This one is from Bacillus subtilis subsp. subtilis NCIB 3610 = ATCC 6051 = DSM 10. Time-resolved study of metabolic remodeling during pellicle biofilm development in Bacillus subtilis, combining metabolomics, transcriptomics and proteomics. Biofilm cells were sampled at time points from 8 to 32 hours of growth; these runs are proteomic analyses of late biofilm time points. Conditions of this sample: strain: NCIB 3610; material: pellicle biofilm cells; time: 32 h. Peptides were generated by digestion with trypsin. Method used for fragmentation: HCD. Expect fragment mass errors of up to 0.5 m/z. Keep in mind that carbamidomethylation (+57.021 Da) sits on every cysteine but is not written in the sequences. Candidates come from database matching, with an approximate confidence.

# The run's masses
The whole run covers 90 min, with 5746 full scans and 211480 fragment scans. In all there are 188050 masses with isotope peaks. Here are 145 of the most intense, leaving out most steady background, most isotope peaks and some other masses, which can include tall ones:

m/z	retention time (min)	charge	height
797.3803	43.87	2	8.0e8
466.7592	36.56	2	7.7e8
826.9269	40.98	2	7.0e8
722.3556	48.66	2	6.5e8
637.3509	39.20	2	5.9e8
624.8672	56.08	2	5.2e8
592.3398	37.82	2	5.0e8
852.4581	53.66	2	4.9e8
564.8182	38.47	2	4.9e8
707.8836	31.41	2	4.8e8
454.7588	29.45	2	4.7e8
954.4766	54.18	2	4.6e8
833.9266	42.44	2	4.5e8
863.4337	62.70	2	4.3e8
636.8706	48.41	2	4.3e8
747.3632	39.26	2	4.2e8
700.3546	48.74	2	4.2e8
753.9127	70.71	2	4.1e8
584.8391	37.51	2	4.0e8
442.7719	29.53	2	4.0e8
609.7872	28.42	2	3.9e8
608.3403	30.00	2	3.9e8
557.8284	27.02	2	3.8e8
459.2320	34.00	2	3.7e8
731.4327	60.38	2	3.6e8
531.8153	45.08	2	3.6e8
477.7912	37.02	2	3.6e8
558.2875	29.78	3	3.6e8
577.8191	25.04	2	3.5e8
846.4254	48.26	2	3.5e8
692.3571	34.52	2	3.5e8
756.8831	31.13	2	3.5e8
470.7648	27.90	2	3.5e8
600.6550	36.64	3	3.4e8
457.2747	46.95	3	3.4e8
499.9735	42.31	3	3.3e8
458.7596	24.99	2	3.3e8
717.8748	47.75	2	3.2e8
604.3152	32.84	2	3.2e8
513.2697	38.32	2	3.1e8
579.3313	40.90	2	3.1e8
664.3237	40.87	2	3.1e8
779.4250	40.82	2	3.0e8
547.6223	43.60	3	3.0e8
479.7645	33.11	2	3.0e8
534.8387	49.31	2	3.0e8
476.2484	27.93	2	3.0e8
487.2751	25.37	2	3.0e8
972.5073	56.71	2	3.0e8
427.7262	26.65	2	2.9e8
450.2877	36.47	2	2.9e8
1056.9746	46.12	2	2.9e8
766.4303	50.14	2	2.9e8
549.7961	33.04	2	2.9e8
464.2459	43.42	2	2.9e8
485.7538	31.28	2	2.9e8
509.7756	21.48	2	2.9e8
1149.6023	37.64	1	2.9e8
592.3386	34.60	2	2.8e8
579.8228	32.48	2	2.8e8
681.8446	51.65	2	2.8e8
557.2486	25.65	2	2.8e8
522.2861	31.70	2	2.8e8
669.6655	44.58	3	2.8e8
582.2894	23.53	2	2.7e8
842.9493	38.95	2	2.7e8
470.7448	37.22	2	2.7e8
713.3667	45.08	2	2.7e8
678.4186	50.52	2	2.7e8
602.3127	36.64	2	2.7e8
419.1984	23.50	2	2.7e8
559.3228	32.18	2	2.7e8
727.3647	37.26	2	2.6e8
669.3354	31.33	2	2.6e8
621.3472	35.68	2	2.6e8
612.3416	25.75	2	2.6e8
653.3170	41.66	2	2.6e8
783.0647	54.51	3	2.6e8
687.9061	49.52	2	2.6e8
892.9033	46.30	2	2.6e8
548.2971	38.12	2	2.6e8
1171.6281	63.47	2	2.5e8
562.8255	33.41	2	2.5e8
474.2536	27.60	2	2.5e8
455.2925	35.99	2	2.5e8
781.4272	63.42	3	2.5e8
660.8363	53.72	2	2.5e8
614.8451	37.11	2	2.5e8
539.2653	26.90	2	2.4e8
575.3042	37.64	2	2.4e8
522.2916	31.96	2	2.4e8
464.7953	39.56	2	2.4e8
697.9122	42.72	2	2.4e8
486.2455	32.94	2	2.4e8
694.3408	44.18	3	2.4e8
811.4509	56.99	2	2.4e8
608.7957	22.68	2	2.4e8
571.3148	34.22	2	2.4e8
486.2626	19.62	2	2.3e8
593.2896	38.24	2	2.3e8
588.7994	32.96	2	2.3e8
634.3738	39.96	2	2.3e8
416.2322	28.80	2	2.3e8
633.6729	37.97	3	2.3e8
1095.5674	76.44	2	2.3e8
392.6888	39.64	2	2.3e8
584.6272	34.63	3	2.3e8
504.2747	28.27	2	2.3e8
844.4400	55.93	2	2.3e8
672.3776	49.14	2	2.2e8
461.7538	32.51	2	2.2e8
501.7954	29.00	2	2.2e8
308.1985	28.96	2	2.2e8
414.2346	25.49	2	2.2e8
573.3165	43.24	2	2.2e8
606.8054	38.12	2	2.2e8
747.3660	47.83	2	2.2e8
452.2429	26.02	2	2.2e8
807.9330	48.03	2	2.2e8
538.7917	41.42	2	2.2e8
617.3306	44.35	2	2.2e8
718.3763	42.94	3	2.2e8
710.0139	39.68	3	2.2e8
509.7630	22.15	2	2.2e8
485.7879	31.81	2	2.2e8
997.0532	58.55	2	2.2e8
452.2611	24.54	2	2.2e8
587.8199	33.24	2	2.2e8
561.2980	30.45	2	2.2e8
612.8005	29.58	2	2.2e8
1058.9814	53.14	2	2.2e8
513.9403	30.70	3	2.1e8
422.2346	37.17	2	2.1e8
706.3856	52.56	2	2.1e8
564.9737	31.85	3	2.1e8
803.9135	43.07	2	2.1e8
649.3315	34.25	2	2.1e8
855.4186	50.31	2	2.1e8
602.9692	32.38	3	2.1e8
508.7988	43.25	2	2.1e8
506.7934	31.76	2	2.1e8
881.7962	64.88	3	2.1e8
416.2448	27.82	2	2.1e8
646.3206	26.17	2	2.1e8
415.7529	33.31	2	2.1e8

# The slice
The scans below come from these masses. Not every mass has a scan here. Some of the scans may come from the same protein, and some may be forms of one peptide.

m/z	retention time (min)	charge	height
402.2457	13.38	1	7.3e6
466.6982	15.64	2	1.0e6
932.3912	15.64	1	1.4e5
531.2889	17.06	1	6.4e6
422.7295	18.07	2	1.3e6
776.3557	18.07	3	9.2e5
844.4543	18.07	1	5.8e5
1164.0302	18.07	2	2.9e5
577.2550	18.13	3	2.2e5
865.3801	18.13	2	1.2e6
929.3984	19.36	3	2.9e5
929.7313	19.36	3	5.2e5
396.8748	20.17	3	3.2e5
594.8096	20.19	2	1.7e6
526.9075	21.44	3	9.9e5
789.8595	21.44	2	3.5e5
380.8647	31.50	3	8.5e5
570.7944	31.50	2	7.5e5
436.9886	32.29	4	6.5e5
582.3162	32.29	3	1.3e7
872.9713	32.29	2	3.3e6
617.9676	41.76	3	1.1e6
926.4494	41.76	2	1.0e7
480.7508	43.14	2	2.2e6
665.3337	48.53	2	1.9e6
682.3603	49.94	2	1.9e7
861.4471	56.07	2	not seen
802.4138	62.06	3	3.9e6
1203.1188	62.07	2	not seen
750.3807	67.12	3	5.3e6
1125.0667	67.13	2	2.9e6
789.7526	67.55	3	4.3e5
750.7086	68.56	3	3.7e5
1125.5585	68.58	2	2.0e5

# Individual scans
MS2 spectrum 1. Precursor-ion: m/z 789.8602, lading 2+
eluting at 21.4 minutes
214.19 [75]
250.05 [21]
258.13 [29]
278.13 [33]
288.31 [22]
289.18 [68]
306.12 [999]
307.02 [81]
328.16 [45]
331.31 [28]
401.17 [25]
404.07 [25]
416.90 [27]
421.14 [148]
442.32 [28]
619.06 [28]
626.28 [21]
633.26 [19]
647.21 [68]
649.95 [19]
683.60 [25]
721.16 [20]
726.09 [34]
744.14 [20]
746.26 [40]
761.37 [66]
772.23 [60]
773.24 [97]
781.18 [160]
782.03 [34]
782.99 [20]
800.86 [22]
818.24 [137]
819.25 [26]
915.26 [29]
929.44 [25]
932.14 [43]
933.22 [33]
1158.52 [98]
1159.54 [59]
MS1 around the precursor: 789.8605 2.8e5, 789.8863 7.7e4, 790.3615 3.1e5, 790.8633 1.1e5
Best match: NVNYRNPANDDMR
Estimated probability: 0.99
Not ruled out: none found
Source protein: Probable spore germination lipoprotein YhcN (yhcN, P54598)
Fragment assignments:
306.12	y2
421.14	y3
721.16	y6
818.24	y7
626.28	y10++
214.19	b2
328.16	b3
647.21	b5
761.37	b6
929.44	b8
1158.52	b10
289.18	y2-NH3
404.07	y3-NH3
633.26	y5-NH3
915.26	y8-NH3
819.25	y7 isotope
1159.54	b10 isotope

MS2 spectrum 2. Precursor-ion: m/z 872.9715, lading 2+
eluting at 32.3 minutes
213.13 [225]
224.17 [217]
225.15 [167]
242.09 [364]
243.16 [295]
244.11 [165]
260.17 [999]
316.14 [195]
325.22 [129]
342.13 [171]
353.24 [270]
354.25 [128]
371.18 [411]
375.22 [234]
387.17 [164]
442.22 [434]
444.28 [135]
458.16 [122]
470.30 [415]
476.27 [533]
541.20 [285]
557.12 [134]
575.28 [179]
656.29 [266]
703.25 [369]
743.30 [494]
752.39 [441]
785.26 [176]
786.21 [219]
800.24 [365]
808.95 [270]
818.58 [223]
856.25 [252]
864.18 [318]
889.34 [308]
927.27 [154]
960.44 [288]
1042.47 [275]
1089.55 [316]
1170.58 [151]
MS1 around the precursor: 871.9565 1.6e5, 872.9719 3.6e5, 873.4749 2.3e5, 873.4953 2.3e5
Best match: KLEVADEAADKVTDLK
Estimated probability: 0.99
Not ruled out: none found
Source protein: Probable spore germination lipoprotein YhcN (yhcN, P54598)
Fragment assignments:
260.17	y2
375.22	y3
476.27	y4
575.28	y5
703.25	y6
818.58	y7
889.34	y8
960.44	y9
1089.55	y10
752.39	y14++
808.95	y15++
242.09	b2
371.18	b3
470.30	b4
541.20	b5
656.29	b6
785.26	b7
856.25	b8
1042.47	b10
1170.58	b11
458.16	y4-H2O
224.17	b2-H2O
353.24	b3-H2O
442.22	a4
743.30	b14++ or y14-H2O++
864.18	parent-H2O++

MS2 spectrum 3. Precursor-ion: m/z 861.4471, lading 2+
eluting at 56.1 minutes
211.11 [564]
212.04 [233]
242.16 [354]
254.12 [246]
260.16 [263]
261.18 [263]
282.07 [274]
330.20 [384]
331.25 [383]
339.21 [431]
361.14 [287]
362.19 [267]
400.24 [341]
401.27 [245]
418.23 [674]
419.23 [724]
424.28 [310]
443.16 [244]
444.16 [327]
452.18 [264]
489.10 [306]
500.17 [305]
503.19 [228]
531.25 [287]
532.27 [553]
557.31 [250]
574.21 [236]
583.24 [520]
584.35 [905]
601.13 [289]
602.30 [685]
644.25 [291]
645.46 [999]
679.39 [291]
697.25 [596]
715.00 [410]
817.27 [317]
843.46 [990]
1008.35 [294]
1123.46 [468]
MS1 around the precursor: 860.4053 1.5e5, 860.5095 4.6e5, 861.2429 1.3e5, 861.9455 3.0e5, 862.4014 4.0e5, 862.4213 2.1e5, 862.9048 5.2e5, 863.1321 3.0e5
Best match: PIAGLFDEFTQTVQR
Estimated probability: 0.99
Not ruled out: none found
Source protein: Probable spore germination lipoprotein YhcN (yhcN, P54598)
Fragment assignments:
503.19	y4
1008.35	y8
1123.46	y9
211.11	b2
282.07	b3
339.21	b4
452.18	b5
843.46	b8
254.12	a3
424.28	a5

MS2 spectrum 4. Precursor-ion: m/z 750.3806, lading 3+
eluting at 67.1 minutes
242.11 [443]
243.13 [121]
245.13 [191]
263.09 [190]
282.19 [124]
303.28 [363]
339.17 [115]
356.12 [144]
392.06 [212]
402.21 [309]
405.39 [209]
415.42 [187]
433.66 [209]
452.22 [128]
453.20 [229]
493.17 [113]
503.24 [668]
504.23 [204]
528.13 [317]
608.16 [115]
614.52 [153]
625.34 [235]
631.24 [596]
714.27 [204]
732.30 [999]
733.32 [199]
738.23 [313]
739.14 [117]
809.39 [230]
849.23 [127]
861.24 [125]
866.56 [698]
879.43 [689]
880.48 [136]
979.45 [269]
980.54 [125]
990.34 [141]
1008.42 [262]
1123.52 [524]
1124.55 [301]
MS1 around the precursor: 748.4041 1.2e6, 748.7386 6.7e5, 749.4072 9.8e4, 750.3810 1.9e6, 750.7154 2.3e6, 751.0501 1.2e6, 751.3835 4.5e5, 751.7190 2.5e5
Against scan 3, this peptide measures about 527.24 Da heavier. Shared peaks include scan 3's y4, y8 and y9. Moved by the same mass: scan 3's b2 to 738.23 (b7 here), b3 to 809.39 (b8 here), b5 to 979.45 (b10 here).
Best match: IQNGDPIAGLFDEFTQTVQR
Estimated probability: 0.99
Not ruled out: none found
Source protein: Probable spore germination lipoprotein YhcN (yhcN, P54598)
Fragment assignments:
303.28	y2
402.21	y3
503.24	y4
631.24	y5
732.30	y6
879.43	y7
1008.42	y8
1123.52	y9
242.11	b2
356.12	b3
528.13	b5
625.34	b6
738.23	b7
809.39	b8
405.39	b8++
433.66	b9++
979.45	b10
714.27	y6-H2O
339.17	b3-NH3
608.16	b6-NH3
504.23	y4 isotope
733.32	y6 isotope
739.14	b7 isotope
880.48	y7 isotope
980.54	b10 isotope
1124.55	y9 isotope

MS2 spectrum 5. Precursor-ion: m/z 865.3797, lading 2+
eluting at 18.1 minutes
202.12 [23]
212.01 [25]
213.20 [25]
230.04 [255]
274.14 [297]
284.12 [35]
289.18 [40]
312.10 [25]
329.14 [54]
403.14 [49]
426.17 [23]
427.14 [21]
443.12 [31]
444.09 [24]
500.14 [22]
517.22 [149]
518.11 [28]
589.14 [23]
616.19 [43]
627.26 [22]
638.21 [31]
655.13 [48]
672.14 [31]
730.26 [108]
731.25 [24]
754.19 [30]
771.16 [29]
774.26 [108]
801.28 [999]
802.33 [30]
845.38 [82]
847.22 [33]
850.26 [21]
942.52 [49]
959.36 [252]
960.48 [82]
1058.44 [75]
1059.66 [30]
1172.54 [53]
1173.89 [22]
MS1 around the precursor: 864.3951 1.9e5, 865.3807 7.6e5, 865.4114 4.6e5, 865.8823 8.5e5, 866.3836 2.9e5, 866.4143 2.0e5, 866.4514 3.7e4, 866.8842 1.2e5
Best match: DNVDNNVNDNVNNNR
Estimated probability: 0.99
Not ruled out: none found
Source protein: Probable spore germination lipoprotein YhcN (yhcN, P54598)
Fragment assignments:
289.18	y2
403.14	y3
517.22	y4
616.19	y5
730.26	y6
845.38	y7
959.36	y8
1058.44	y9
1172.54	y10
230.04	b2
329.14	b3
444.09	b4
672.14	b6
771.16	b7
500.14	y4-NH3
212.01	b2-H2O
312.10	b3-NH3
426.17	b4-H2O
655.13	b6-NH3
754.19	b7-NH3
202.12	a2
518.11	y4 isotope
731.25	y6 isotope
960.48	y8 isotope

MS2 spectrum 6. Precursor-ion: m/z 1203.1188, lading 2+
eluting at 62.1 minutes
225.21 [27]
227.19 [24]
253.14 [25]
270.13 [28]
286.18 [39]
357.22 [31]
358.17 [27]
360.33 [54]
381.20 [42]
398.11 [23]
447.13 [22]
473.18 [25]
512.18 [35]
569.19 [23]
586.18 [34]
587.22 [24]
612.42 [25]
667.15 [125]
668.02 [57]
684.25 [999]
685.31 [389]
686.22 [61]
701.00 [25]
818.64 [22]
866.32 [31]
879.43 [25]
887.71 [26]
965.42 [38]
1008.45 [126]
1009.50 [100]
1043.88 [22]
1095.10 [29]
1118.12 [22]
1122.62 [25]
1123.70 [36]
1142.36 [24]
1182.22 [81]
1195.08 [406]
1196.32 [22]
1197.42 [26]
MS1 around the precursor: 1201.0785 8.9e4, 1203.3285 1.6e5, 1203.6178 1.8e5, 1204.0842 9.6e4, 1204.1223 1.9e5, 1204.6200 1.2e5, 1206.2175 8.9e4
Compared with scan 4, this peptide measures about 156.10 Da heavier. Shared peaks include scan 4's y7 and y8. Moved by the same mass: that scan's b2 to 398.11 (b3 here), b3 to 512.18 (b4 here), b5 to 684.25 (b6 here), b8 to 965.42 (b9 here).
Best match: RIQNGDPIAGLFDEFTQTVQR
Estimated probability: 0.99
Not ruled out: none found
Source protein: Probable spore germination lipoprotein YhcN (yhcN, P54598)
Fragment assignments:
879.43	y7
1008.45	y8
270.13	b2
398.11	b3
512.18	b4
569.19	b5
684.25	b6
965.42	b9
286.18	y2-NH3
253.14	b2-NH3
381.20	b3-NH3
667.15	b6-NH3
866.32	a8
1195.08	parent-NH3++
668.02	b6-NH3 isotope
685.31	b6 isotope
1009.50	y8 isotope

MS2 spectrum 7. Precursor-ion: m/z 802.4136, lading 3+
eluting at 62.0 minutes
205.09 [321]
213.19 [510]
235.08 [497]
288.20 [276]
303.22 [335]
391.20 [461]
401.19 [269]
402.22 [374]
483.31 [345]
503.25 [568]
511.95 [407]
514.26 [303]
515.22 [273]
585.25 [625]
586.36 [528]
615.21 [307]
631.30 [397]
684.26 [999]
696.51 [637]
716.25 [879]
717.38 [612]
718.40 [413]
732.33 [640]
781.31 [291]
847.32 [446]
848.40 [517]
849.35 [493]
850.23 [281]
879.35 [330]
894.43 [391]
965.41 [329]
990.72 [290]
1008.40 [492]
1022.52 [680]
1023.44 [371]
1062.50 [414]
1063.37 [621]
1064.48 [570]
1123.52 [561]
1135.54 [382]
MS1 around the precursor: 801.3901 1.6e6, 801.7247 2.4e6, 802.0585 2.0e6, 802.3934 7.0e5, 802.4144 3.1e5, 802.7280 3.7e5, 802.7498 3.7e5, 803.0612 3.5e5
The same neutral mass as scan 6, in a different charge state and at about the same time. Recurring here: that scan's b6, b9, y7 and y8.
Best match: RIQNGDPIAGLFDEFTQTVQR
Estimated probability: 0.99
Not ruled out: none found
Source protein: Probable spore germination lipoprotein YhcN (yhcN, P54598)
Fragment assignments:
303.22	y2
402.22	y3
503.25	y4
631.30	y5
732.33	y6
879.35	y7
1008.40	y8
1123.52	y9
684.26	b6
781.31	b7
391.20	b7++
894.43	b8
965.41	b9
483.31	b9++
1022.52	b10
511.95	b10++
1135.54	b11
1023.44	b10 isotope

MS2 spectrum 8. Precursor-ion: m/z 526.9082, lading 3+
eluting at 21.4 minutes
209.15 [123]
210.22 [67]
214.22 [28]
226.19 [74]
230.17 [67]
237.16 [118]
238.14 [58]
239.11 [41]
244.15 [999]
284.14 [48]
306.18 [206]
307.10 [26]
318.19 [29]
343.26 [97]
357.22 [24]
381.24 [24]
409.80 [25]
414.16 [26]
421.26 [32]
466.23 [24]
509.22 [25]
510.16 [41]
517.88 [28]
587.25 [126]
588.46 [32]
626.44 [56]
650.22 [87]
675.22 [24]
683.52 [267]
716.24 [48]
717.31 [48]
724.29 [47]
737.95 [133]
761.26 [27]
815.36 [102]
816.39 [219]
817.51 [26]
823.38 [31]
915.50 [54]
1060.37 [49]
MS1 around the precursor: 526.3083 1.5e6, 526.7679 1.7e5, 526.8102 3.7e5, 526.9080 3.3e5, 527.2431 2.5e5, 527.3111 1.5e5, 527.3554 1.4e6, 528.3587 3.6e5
Same neutral mass as scan 1, at another charge and at about the same time. Shared peaks include scan 1's b2, b6, y2, y3 and y10++.
Best match: NVNYRNPANDDMR
Estimated probability: 0.99
Not ruled out: none found
Source protein: Probable spore germination lipoprotein YhcN (yhcN, P54598)
Fragment assignments:
306.18	y2
421.26	y3
650.22	y5
409.80	y7++
626.44	y10++
683.52	y11++
214.22	b2
761.26	b6
381.24	b6++

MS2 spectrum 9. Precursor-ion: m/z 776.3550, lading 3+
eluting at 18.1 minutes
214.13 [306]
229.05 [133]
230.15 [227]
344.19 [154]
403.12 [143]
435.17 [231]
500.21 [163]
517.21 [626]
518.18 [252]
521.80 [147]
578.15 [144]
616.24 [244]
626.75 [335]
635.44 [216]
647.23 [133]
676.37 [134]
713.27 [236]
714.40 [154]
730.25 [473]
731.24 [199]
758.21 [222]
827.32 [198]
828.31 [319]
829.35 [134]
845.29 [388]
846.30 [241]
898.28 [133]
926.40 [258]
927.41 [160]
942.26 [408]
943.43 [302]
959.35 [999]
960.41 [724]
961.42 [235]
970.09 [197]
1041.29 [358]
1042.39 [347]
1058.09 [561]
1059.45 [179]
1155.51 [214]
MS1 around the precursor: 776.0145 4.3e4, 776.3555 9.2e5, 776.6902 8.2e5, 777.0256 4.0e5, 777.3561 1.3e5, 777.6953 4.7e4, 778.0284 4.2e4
Compared with scan 5, this peptide measures about 597.30 Da heavier. The peaks in common include scan 5's y3, y4, y5, y6, y7 and y8. Moved by the same mass: that scan's b2 to 827.32 (b7 here), b3 to 926.40 (b8 here), b4 to 1041.29 (b9 here).
Best match: NVNNRDNVDNNVNDNVNNNR
Estimated probability: 0.99
Not ruled out: none found
Source protein: Probable spore germination lipoprotein YhcN (yhcN, P54598)
Fragment assignments:
403.12	y3
517.21	y4
616.24	y5
730.25	y6
845.29	y7
959.35	y8
214.13	b2
713.27	b6
827.32	b7
926.40	b8
1041.29	b9
1155.51	b10
578.15	b10++
635.44	b11++
500.21	y4-NH3
828.31	y7-NH3
626.75	b11-H2O++ or b11-NH3++
518.18	y4 isotope
731.24	y6 isotope
829.35	y7-NH3 isotope
846.30	y7 isotope
927.41	b8 isotope
960.41	y8 isotope

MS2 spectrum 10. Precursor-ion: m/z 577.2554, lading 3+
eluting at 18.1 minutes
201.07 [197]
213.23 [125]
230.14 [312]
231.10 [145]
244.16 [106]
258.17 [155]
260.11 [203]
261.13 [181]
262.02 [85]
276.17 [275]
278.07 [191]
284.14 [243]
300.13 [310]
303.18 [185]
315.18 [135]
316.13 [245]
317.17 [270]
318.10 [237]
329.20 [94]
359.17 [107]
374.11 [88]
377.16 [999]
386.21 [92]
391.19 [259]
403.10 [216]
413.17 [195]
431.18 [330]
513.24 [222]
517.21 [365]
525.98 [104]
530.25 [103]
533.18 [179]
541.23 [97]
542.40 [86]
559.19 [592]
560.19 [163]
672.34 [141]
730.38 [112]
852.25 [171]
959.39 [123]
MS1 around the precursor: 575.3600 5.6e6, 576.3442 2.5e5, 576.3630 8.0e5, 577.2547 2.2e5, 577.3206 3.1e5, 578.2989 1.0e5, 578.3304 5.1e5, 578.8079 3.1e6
Same neutral mass as scan 5, in a different charge state and at about the same time. The peaks in common include that scan's b2, b3, b6, y3, y4, y6 and y8.
Best match: DNVDNNVNDNVNNNR
Estimated probability: 0.99
Not ruled out: none found
Source protein: Probable spore germination lipoprotein YhcN (yhcN, P54598)
Fragment assignments:
403.10	y3
517.21	y4
730.38	y6
959.39	y8
230.14	b2
329.20	b3
672.34	b6
541.23	b5-NH3
377.16	b7-H2O++
386.21	b7++ or y3-NH3

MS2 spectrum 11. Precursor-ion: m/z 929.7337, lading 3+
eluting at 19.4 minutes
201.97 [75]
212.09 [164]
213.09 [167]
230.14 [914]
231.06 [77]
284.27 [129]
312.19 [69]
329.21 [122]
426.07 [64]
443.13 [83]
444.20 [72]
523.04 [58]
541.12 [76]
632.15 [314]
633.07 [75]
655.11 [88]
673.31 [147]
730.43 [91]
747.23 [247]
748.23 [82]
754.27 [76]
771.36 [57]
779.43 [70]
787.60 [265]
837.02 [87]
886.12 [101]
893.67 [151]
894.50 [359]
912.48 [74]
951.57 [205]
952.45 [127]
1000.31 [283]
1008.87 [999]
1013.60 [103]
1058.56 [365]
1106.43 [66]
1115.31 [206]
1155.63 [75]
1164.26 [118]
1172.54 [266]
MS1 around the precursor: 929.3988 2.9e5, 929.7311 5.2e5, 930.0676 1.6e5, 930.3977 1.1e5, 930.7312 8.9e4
Best match: DNVDNNVNDNVNN[Deamidated]NRVNDDNNNDR
Estimated probability: 0.30
Not ruled out: DNVDNNVNDNVN[Deamidated]NNRVNDDNNNDR (prob. 0.25); DNVDNNVNDN[Deamidated]VNNNRVNDDNNNDR (prob. 0.10); DNVDNNVNDNVNNNRVNDDNNNDR at M+1 (prob. 0.10)
Source protein: Probable spore germination lipoprotein YhcN (yhcN, P54598), if the peptide is right
Fragment assignments (top candidate):
632.15	y5
747.23	y6
787.60	y13++
894.50	y15++
1008.87	y17++
1058.56	y18++
1115.31	y19++
1172.54	y20++
230.14	b2
329.21	b3
771.36	b7
443.13	b8++
1000.31	b9
1106.43	y19-H2O++
212.09	b2-H2O
213.09	b2-NH3
312.19	b3-NH3
426.07	b4-H2O
541.12	b5-NH3
754.27	b7-NH3
201.97	a2
655.11	b6-NH3 or b12-H2O++
673.31	y11++ or y17+++
633.07	y5 isotope
748.23	y6 isotope

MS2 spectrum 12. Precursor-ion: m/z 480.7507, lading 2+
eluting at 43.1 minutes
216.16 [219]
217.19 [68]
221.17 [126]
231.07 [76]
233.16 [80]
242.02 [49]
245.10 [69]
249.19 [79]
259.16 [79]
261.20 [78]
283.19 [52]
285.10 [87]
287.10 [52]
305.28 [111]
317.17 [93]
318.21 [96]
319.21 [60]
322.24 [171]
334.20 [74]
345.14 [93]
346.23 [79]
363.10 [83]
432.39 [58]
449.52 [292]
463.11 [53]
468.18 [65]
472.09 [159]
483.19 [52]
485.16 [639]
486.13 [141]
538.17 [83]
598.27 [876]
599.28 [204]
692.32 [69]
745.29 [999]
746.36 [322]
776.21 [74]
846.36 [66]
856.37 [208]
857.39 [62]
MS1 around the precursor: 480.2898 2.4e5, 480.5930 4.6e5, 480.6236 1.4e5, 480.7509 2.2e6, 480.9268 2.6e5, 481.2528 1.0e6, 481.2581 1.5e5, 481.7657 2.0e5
Best match: NTFLYFR
Estimated probability: 0.99
Not ruled out: none found
Source protein: SPbeta prophage-derived uncharacterized protein YopJ (yopJ, O31928)
Fragment assignments:
322.24	y2
485.16	y3
598.27	y4
745.29	y5
846.36	y6
216.16	b2
363.10	b3
468.18	y3-NH3
345.14	b3-H2O
486.13	y3 isotope
599.28	y4 isotope
746.36	y5 isotope

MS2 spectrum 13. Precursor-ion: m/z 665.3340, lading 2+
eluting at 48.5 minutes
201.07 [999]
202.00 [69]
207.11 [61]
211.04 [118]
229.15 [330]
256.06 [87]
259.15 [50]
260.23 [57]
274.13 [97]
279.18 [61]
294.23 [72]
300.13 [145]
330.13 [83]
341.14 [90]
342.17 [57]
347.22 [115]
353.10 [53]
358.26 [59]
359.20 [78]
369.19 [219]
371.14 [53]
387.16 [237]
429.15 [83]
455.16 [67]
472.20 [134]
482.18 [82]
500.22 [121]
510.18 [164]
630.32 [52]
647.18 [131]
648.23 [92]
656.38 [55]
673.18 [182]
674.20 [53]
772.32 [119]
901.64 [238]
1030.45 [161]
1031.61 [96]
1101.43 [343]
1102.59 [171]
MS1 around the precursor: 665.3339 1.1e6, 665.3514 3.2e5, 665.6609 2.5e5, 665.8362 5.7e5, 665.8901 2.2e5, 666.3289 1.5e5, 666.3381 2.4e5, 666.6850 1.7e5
Best match: DIAEEVYYSLK
Estimated probability: 0.99
Not ruled out: none found
Source protein: SPbeta prophage-derived uncharacterized protein YopJ (yopJ, O31928)
Fragment assignments:
260.23	y2
347.22	y3
510.18	y4
673.18	y5
772.32	y6
387.16	y6++
901.64	y7
1030.45	y8
1101.43	y9
229.15	b2
300.13	b3
429.15	b4
330.13	y3-NH3
211.04	b2-H2O
201.07	a2
674.20	y5 isotope
1031.61	y8 isotope
1102.59	y9 isotope

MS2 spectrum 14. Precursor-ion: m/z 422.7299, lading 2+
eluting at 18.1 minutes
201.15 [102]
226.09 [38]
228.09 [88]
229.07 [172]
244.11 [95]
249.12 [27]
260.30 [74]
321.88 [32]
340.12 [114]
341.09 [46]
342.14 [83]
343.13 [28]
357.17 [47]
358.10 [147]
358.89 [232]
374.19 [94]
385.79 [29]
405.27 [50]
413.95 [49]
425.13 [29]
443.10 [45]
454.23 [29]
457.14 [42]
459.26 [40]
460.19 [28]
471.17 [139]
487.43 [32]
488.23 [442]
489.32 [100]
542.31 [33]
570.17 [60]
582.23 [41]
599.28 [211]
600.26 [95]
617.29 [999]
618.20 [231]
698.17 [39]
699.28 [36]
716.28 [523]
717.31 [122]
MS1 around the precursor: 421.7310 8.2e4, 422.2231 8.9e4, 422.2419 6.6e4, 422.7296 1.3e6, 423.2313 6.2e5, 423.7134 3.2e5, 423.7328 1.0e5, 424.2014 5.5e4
Best match: GAVENNLK
Estimated probability: 0.95
Not ruled out: none found
Source protein: Probable spore germination lipoprotein YhcN (yhcN, P54598)
Fragment assignments:
260.30	y2
374.19	y3
488.23	y4
617.29	y5
716.28	y6
358.89	y6++
228.09	b3
471.17	b5
599.28	y5-H2O
454.23	b5-NH3
489.32	y4 isotope
618.20	y5 isotope
717.31	y6 isotope

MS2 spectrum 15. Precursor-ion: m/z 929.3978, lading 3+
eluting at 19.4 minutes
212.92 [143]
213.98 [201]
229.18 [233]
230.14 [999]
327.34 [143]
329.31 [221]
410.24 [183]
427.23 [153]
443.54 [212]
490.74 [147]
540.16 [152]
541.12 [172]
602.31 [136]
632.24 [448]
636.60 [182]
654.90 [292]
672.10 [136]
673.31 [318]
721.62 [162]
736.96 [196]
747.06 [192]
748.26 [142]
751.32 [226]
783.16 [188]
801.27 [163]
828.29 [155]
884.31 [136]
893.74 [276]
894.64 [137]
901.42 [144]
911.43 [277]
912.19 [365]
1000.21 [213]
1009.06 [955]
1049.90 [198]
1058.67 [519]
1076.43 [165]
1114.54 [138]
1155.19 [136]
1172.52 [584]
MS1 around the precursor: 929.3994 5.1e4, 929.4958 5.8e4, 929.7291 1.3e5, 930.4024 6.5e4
Against scan 5, the neutral mass is about 1056.43 Da heavier. Recurring here: that scan's b2, b3 and b6.
Best match: DNVDNNVNDNVNNNRVNDDNNNDR
Estimated probability: 0.90
Not ruled out: none found
Source protein: Probable spore germination lipoprotein YhcN (yhcN, P54598)
Fragment assignments:
632.24	y5
747.06	y6
673.31	y11++
893.74	y15++
230.14	b2
329.31	b3
672.10	b6
1114.54	b10
212.92	b2-NH3
540.16	b5-H2O
541.12	b5-NH3
1000.21	b9 or y17-NH3++

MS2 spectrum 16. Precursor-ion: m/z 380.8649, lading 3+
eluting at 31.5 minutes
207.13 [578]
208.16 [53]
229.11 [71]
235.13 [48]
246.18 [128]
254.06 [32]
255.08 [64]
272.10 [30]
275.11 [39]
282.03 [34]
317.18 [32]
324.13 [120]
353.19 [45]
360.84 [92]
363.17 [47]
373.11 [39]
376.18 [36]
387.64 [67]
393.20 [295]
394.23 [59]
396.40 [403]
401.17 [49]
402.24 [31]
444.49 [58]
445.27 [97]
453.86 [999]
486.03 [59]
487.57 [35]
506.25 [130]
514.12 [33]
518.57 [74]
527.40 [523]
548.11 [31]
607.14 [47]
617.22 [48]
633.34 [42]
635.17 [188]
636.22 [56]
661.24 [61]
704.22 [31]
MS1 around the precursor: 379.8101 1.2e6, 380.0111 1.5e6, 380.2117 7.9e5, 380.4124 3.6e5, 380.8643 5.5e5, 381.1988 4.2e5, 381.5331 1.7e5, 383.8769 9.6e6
Best match: SFDREIFAR
Estimated probability: 0.99
Not ruled out: none found
Source protein: SPbeta prophage-derived uncharacterized protein YopJ (yopJ, O31928)
Fragment assignments:
246.18	y2
393.20	y3
396.40	y6++
453.86	y7++
527.40	y8++
235.13	b2
635.17	b5
229.11	y2-NH3
376.18	y3-NH3
207.13	a2
506.25	y4 or b4
394.23	y3 isotope
636.22	b5 isotope

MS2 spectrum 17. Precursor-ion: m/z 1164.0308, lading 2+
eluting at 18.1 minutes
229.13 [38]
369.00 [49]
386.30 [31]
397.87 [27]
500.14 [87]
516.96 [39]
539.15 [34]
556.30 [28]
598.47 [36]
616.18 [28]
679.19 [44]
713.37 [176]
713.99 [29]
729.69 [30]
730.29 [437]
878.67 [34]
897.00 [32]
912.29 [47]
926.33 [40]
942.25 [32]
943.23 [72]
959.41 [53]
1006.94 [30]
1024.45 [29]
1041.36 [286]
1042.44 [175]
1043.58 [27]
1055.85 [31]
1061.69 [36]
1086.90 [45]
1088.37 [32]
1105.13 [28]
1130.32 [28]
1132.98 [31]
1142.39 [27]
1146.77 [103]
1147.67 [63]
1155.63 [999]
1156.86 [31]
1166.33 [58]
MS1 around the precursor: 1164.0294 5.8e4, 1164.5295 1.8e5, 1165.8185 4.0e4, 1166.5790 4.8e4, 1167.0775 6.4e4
The same neutral mass as scan 9, in a different charge state and at about the same time. The peaks in common include that scan's b6, b8, b9, y5, y6 and y8.
Best match: NVNNRDNVDNNVNDNVNNNR
Estimated probability: 0.99
Not ruled out: none found
Source protein: Probable spore germination lipoprotein YhcN (yhcN, P54598)
Fragment assignments:
616.18	y5
730.29	y6
959.41	y8
713.37	b6
926.33	b8
1041.36	b9
500.14	y4-NH3
1024.45	b9-NH3
1042.44	b9 isotope

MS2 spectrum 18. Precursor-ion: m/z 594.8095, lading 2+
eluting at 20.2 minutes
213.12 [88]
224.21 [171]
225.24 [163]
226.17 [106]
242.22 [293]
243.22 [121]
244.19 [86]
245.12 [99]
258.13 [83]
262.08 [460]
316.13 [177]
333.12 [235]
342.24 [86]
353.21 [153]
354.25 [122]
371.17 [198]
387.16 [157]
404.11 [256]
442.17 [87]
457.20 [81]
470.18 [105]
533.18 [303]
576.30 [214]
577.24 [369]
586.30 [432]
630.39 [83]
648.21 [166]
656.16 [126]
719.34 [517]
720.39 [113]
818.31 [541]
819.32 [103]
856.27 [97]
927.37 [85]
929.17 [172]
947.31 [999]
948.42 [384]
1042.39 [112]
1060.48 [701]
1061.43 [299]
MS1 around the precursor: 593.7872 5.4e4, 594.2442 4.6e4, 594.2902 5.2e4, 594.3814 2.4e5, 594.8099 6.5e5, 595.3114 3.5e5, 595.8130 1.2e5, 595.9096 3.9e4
Against scan 2, this peptide measures about 556.32 Da lighter. Recurring here: scan 2's b2, b3, b4, b6, b8 and b10. Moved by the same mass: that scan's y7 to 262.08 (y2 here), y8 to 333.12 (y3 here), y9 to 404.11 (y4 here), y10 to 533.18 (y5 here).
Best match: KLEVADEAADK
Estimated probability: 0.99
Not ruled out: none found
Source protein: Probable spore germination lipoprotein YhcN (yhcN, P54598)
Fragment assignments:
262.08	y2
333.12	y3
404.11	y4
533.18	y5
648.21	y6
719.34	y7
818.31	y8
947.31	y9
1060.48	y10
242.22	b2
371.17	b3
470.18	b4
656.16	b6
856.27	b8
927.37	b9
1042.39	b10
245.12	y2-NH3
316.13	y3-NH3
387.16	y4-NH3
224.21	b2-H2O
353.21	b3-H2O
442.17	a4
720.39	y7 isotope
819.32	y8 isotope
948.42	y9 isotope
1061.43	y10 isotope

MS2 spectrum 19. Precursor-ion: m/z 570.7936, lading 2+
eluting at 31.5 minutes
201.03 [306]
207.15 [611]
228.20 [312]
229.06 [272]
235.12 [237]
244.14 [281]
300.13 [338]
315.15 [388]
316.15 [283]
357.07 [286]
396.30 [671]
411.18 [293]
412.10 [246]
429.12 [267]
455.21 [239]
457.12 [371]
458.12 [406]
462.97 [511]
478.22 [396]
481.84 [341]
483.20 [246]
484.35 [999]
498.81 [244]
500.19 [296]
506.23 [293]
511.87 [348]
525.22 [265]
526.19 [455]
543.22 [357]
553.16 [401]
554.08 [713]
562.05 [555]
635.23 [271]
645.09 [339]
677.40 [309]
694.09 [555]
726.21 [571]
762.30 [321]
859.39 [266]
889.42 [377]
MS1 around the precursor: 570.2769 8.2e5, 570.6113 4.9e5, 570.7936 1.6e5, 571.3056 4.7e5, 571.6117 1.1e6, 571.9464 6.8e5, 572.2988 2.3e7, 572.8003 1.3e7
Best match: SFDREIFAR
Estimated probability: 0.95
Not ruled out: none found
Source protein: SPbeta prophage-derived uncharacterized protein YopJ (yopJ, O31928)
Fragment assignments:
396.30	y6++
235.12	b2
228.20	y2-H2O
207.15	a2
506.23	y4 or b4
635.23	b5 or y5
562.05	parent-H2O++

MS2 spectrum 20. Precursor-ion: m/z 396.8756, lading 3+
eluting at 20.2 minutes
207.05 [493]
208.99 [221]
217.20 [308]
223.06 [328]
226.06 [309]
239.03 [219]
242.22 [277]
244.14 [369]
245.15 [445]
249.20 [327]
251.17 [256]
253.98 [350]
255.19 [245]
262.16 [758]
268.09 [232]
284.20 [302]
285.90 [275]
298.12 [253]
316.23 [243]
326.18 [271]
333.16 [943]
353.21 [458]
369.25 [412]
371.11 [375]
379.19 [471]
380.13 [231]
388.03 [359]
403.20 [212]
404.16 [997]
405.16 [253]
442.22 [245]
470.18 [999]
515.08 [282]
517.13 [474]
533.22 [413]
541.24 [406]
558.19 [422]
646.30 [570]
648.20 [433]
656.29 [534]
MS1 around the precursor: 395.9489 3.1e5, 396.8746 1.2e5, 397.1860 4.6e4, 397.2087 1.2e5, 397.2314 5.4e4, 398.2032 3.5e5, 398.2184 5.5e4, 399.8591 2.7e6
The same neutral mass as scan 18, in a different charge state and at about the same time. The peaks in common include scan 18's b3, b4, b6, y2, y3, y4, y5 and y6.
Best match: KLEVADEAADK
Estimated probability: 0.99
Not ruled out: none found
Source protein: Probable spore germination lipoprotein YhcN (yhcN, P54598)
Fragment assignments:
262.16	y2
333.16	y3
404.16	y4
533.22	y5
648.20	y6
242.22	b2
371.11	b3
470.18	b4
541.24	b5
656.29	b6
442.22	a4
405.16	y4 isotope

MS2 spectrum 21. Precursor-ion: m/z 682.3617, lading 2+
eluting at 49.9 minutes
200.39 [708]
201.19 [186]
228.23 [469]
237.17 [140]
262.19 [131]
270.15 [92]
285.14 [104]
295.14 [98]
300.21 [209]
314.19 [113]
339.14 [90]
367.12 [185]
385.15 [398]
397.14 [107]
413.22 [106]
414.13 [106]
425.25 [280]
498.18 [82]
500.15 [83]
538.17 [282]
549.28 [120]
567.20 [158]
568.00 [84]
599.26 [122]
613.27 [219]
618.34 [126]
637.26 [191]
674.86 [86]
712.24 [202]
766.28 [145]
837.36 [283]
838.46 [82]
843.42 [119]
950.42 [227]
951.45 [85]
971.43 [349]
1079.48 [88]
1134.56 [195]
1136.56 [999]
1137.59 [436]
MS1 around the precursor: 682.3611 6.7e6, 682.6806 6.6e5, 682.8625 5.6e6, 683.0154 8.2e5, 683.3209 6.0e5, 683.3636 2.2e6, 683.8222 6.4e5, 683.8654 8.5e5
Best match: NIGELAEVLYDK
Estimated probability: 0.99
Not ruled out: none found
Source protein: Polyketide biosynthesis acyl-carrier-protein AcpK (acpK, Q7PC63)
Fragment assignments:
262.19	y2
425.25	y3
538.17	y4
637.26	y5
766.28	y6
837.36	y7
950.42	y8
1079.48	y9
1136.56	y10
228.23	b2
285.14	b3
397.14	b4-NH3
838.46	y7 isotope
951.45	y8 isotope
1137.59	y10 isotope

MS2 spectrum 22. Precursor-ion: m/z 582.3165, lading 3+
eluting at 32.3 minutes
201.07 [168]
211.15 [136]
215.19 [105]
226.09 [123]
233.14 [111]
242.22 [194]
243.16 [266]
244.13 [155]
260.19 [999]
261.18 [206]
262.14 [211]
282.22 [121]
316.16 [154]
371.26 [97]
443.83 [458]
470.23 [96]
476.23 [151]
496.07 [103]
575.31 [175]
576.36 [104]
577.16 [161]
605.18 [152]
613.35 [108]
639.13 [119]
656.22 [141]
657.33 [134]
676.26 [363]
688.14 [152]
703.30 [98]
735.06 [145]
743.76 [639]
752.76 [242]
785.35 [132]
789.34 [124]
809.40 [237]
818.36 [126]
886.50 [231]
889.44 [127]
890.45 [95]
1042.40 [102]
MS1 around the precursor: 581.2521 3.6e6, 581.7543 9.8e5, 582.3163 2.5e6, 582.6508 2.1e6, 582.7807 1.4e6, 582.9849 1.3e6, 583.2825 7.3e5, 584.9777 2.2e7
Same neutral mass as scan 2, at another charge and at about the same time. Shared peaks include that scan's y2, y4, y5, y6, y7, y8, y14++ and y15++.
Best match: KLEVADEAADKVTDLK
Estimated probability: 0.99
Not ruled out: none found
Source protein: Probable spore germination lipoprotein YhcN (yhcN, P54598)
Fragment assignments:
260.19	y2
476.23	y4
575.31	y5
703.30	y6
818.36	y7
889.44	y8
688.14	y13++
752.76	y14++
809.40	y15++
371.26	b3
470.23	b4
656.22	b6
785.35	b7
1042.40	b10
743.76	b14++
243.16	y2-NH3
242.22	b2 or y2-H2O

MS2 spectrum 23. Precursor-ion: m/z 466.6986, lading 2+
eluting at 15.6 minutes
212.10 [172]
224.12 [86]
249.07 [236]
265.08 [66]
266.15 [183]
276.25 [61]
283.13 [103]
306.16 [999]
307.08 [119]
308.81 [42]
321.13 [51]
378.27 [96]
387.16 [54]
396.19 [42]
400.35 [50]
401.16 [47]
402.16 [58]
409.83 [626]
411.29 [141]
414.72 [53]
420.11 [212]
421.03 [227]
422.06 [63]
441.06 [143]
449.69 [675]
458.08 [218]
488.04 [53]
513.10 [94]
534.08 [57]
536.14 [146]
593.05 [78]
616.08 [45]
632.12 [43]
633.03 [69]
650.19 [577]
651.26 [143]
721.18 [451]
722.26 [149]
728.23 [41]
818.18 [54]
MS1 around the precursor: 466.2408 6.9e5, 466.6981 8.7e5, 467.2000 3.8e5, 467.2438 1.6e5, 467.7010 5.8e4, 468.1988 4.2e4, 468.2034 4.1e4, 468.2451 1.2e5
Compared with scan 8, this peptide measures about 646.32 Da lighter. Shared peaks include scan 8's y2, y3, y5 and y7++.
Best match: NPANDDMR
Estimated probability: 0.99
Not ruled out: none found
Source protein: Probable spore germination lipoprotein YhcN (yhcN, P54598)
Fragment assignments:
306.16	y2
421.03	y3
536.14	y4
650.19	y5
721.18	y6
818.18	y7
409.83	y7++
212.10	b2
283.13	b3
632.12	y5-H2O
633.03	y5-NH3
265.08	b3-H2O
266.15	b3-NH3
422.06	y3 isotope
651.26	y5 isotope
722.26	y6 isotope

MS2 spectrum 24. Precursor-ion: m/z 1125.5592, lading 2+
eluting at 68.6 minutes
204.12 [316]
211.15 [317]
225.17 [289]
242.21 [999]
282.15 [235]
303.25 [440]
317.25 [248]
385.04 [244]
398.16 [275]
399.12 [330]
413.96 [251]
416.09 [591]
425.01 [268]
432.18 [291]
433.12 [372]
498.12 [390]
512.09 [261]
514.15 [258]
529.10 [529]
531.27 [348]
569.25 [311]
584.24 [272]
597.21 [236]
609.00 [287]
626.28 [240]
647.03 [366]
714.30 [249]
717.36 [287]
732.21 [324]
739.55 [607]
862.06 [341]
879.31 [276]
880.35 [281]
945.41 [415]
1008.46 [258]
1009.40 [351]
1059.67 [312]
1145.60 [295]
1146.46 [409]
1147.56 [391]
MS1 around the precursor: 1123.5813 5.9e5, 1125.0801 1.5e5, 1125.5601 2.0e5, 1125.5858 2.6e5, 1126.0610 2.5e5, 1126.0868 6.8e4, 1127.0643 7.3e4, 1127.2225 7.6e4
Against scan 4, this peptide measures about 0.98 Da heavier. The peaks in common include scan 4's b2, y2, y6, y7 and y8.
Best match: IQN[Deamidated]GDPIAGLFDEFTQTVQR
Estimated probability: 0.85
Not ruled out: none found
Source protein: Probable spore germination lipoprotein YhcN (yhcN, P54598)
Fragment assignments:
303.25	y2
732.21	y6
879.31	y7
1008.46	y8
242.21	b2
413.96	b4
529.10	b5
626.28	b6
739.55	b7
714.30	y6-H2O
225.17	b2-NH3
512.09	b5-NH3

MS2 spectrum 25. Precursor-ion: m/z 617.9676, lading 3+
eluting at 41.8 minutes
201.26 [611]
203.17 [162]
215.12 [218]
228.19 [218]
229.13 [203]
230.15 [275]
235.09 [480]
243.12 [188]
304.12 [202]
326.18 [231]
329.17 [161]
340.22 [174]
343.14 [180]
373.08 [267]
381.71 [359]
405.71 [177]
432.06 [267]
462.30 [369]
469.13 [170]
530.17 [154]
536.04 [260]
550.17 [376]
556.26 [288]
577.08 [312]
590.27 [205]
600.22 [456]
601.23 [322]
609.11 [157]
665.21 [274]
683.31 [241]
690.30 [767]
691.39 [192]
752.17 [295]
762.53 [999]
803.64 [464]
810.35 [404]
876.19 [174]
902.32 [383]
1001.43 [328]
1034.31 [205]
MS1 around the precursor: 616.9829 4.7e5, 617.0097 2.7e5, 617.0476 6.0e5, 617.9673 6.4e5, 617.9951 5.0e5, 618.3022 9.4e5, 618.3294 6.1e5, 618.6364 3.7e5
Best match: NIDNVYVSANPDFVER
Estimated probability: 0.99
Not ruled out: none found
Source protein: Probable spore germination lipoprotein YhcN (yhcN, P54598)
Fragment assignments:
304.12	y2
550.17	y4
665.21	y5
762.53	y6
381.71	y6++
876.19	y7
1034.31	y9
228.19	b2
343.14	b3
556.26	b5
326.18	b3-NH3

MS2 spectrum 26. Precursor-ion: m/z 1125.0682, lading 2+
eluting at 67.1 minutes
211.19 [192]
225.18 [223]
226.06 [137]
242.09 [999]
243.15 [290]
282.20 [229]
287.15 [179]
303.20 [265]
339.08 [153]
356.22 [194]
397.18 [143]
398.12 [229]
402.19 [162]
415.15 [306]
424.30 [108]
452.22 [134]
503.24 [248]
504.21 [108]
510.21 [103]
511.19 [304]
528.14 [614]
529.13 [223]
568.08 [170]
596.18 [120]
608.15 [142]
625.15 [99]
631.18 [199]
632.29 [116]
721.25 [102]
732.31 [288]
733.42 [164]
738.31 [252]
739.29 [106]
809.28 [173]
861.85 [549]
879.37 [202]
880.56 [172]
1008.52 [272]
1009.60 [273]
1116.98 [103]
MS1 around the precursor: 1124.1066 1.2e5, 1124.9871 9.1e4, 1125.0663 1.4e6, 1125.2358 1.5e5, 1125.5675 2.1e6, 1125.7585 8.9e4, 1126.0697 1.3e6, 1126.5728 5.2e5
The same neutral mass as scan 4, in a different charge state and at about the same time. Shared peaks include scan 4's b8, y2, y3, y4, y5, y6, y7 and y8.
Best match: IQNGDPIAGLFDEFTQTVQR
Estimated probability: 0.99
Not ruled out: none found
Source protein: Probable spore germination lipoprotein YhcN (yhcN, P54598)
Fragment assignments:
303.20	y2
402.19	y3
503.24	y4
631.18	y5
732.31	y6
879.37	y7
1008.52	y8
861.85	y15++
242.09	b2
356.22	b3
528.14	b5
625.15	b6
738.31	b7
809.28	b8
225.18	b2-NH3
339.08	b3-NH3
510.21	b5-H2O
511.19	b5-NH3
608.15	b6-NH3
721.25	b7-NH3
504.21	y4 isotope
529.13	b5 isotope
733.42	y6 isotope
739.29	b7 isotope

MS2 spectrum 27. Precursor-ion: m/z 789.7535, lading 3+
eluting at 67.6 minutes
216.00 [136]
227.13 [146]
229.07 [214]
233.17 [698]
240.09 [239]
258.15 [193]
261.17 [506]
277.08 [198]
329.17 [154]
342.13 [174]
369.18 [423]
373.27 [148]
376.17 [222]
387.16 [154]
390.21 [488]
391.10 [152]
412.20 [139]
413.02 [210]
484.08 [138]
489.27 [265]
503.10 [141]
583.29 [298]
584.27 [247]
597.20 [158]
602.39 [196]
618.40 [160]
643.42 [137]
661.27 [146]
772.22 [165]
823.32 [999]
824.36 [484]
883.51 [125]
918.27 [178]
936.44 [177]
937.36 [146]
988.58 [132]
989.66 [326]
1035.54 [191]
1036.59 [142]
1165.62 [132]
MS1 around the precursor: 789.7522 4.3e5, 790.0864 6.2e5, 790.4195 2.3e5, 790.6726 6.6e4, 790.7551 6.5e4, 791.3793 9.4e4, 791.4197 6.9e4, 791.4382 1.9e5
Best match: IFEVLITNICEVLPELDGHR
Estimated probability: 0.99
Not ruled out: none found
Source protein: Polyketide biosynthesis acyl-carrier-protein AcpK (acpK, Q7PC63)
Fragment assignments:
369.18	y3
484.08	y4
597.20	y5
823.32	y7
412.20	y7++
936.44	y8
1035.54	y9
883.51	y15++
989.66	y17++
261.17	b2
390.21	b3
489.27	b4
602.39	b5
233.17	a2
583.29	y10++ or y15-H2O+++
391.10	b3 isotope
824.36	y7 isotope
1036.59	y9 isotope

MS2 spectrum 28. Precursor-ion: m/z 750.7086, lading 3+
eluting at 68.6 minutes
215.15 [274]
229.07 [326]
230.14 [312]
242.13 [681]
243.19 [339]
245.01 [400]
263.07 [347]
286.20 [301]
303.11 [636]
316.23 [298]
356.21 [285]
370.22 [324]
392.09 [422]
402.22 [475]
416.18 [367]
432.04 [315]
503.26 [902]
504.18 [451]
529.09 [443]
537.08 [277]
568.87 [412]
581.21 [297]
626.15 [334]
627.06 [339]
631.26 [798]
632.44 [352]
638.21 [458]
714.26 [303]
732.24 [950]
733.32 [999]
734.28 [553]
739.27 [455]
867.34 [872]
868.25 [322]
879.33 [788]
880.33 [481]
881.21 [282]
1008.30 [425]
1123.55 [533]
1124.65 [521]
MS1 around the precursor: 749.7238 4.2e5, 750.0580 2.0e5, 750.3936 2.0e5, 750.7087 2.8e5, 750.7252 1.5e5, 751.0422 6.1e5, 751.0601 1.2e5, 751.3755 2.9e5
The same neutral mass as scan 24, at another charge and at about the same time. Shared peaks include that scan's b2, b5, b6, b7, y2, y6, y7 and y8.
Best match: IQN[Deamidated]GDPIAGLFDEFTQTVQR
Estimated probability: 0.85
Not ruled out: IQ[Deamidated]NGDPIAGLFDEFTQTVQR (prob. 0.05)
Source protein: Probable spore germination lipoprotein YhcN (yhcN, P54598)
Fragment assignments (top candidate):
303.11	y2
402.22	y3
503.26	y4
631.26	y5
316.23	y5++
732.24	y6
879.33	y7
1008.30	y8
1123.55	y9
242.13	b2
529.09	b5
626.15	b6
739.27	b7
867.34	b9
632.44	y5 isotope
868.25	b9 isotope
880.33	y7 isotope

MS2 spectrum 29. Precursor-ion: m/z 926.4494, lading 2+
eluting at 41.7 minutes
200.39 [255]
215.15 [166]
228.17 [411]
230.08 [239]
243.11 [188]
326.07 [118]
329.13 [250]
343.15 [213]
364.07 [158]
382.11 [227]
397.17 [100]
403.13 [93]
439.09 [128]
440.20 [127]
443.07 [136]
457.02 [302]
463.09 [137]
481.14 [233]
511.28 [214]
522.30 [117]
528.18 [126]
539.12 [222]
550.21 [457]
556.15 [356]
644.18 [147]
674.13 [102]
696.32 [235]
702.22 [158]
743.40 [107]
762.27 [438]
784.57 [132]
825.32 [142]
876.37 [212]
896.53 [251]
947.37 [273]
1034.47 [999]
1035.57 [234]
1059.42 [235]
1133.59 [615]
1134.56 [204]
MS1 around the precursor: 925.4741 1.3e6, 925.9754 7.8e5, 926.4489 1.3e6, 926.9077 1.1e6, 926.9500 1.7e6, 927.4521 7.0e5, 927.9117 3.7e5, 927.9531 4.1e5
The same neutral mass as scan 25, in a different charge state and at about the same time. Shared peaks include scan 25's b2, b3, b5, y4, y6, y7 and y9.
Best match: NIDNVYVSANPDFVER
Estimated probability: 0.99
Not ruled out: none found
Source protein: Probable spore germination lipoprotein YhcN (yhcN, P54598)
Fragment assignments:
403.13	y3
550.21	y4
762.27	y6
876.37	y7
947.37	y8
1034.47	y9
1133.59	y10
228.17	b2
343.15	b3
457.02	b4
556.15	b5
326.07	b3-NH3
439.09	b4-H2O
539.12	b5-NH3
702.22	b6-NH3
528.18	a5
1035.57	y9 isotope
1134.56	y10 isotope

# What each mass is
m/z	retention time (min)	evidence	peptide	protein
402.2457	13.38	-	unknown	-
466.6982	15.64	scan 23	NPANDDMR	yhcN
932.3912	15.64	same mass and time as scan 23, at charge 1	NPANDDMR	yhcN
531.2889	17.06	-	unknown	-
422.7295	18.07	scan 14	GAVENNLK	yhcN
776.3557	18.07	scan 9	NVNNRDNVDNNVNDNVNNNR	yhcN
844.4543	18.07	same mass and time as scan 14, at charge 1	GAVENNLK	yhcN
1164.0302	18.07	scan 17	NVNNRDNVDNNVNDNVNNNR	yhcN
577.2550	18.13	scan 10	DNVDNNVNDNVNNNR	yhcN
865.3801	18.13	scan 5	DNVDNNVNDNVNNNR	yhcN
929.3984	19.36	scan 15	DNVDNNVNDNVNNNRVNDDNNNDR	yhcN
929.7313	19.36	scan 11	DNVDNNVNDNVNN[Deamidated]NRVNDDNNNDR (only a guess)	yhcN, if the peptide is right
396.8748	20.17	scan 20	KLEVADEAADK	yhcN
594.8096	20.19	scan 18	KLEVADEAADK	yhcN
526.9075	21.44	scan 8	NVNYRNPANDDMR	yhcN
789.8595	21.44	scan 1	NVNYRNPANDDMR	yhcN
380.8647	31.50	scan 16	SFDREIFAR	yopJ
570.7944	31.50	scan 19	SFDREIFAR	yopJ
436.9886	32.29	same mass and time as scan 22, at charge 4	KLEVADEAADKVTDLK	yhcN
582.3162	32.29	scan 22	KLEVADEAADKVTDLK	yhcN
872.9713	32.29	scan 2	KLEVADEAADKVTDLK	yhcN
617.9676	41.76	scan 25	NIDNVYVSANPDFVER	yhcN
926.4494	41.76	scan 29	NIDNVYVSANPDFVER	yhcN
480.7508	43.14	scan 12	NTFLYFR	yopJ
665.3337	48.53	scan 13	DIAEEVYYSLK	yopJ
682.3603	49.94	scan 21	NIGELAEVLYDK	acpK
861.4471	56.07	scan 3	PIAGLFDEFTQTVQR	yhcN
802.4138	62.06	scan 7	RIQNGDPIAGLFDEFTQTVQR	yhcN
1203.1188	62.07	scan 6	RIQNGDPIAGLFDEFTQTVQR	yhcN
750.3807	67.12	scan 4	IQNGDPIAGLFDEFTQTVQR	yhcN
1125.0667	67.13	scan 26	IQNGDPIAGLFDEFTQTVQR	yhcN
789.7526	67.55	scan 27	IFEVLITNICEVLPELDGHR	acpK
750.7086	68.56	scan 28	IQN[Deamidated]GDPIAGLFDEFTQTVQR (site uncertain)	yhcN
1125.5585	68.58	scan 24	IQN[Deamidated]GDPIAGLFDEFTQTVQR	yhcN

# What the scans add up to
- Scans 1, 2, 3, 4, 5, 6, 7, 8, 9, 10, 14, 15, 17, 18, 20, 22, 23, 24, 25, 26, 28 and 29: 12 peptides of Probable spore germination lipoprotein YhcN (yhcN, P54598). These scans cover residues 38-95, 121-128, 141-156 and 163-183 of its 189 residues. Scan 11 may belong here too.
- Scans 12, 13, 16 and 19: 3 peptides of SPbeta prophage-derived uncharacterized protein YopJ (yopJ, O31928). These scans cover residues 3-9, 116-124 and 128-138 of its 138 residues.
- Scans 21 and 27: 2 peptides of Polyketide biosynthesis acyl-carrier-protein AcpK (acpK, Q7PC63). These scans cover residues 6-25 and 67-78 of its 82 residues.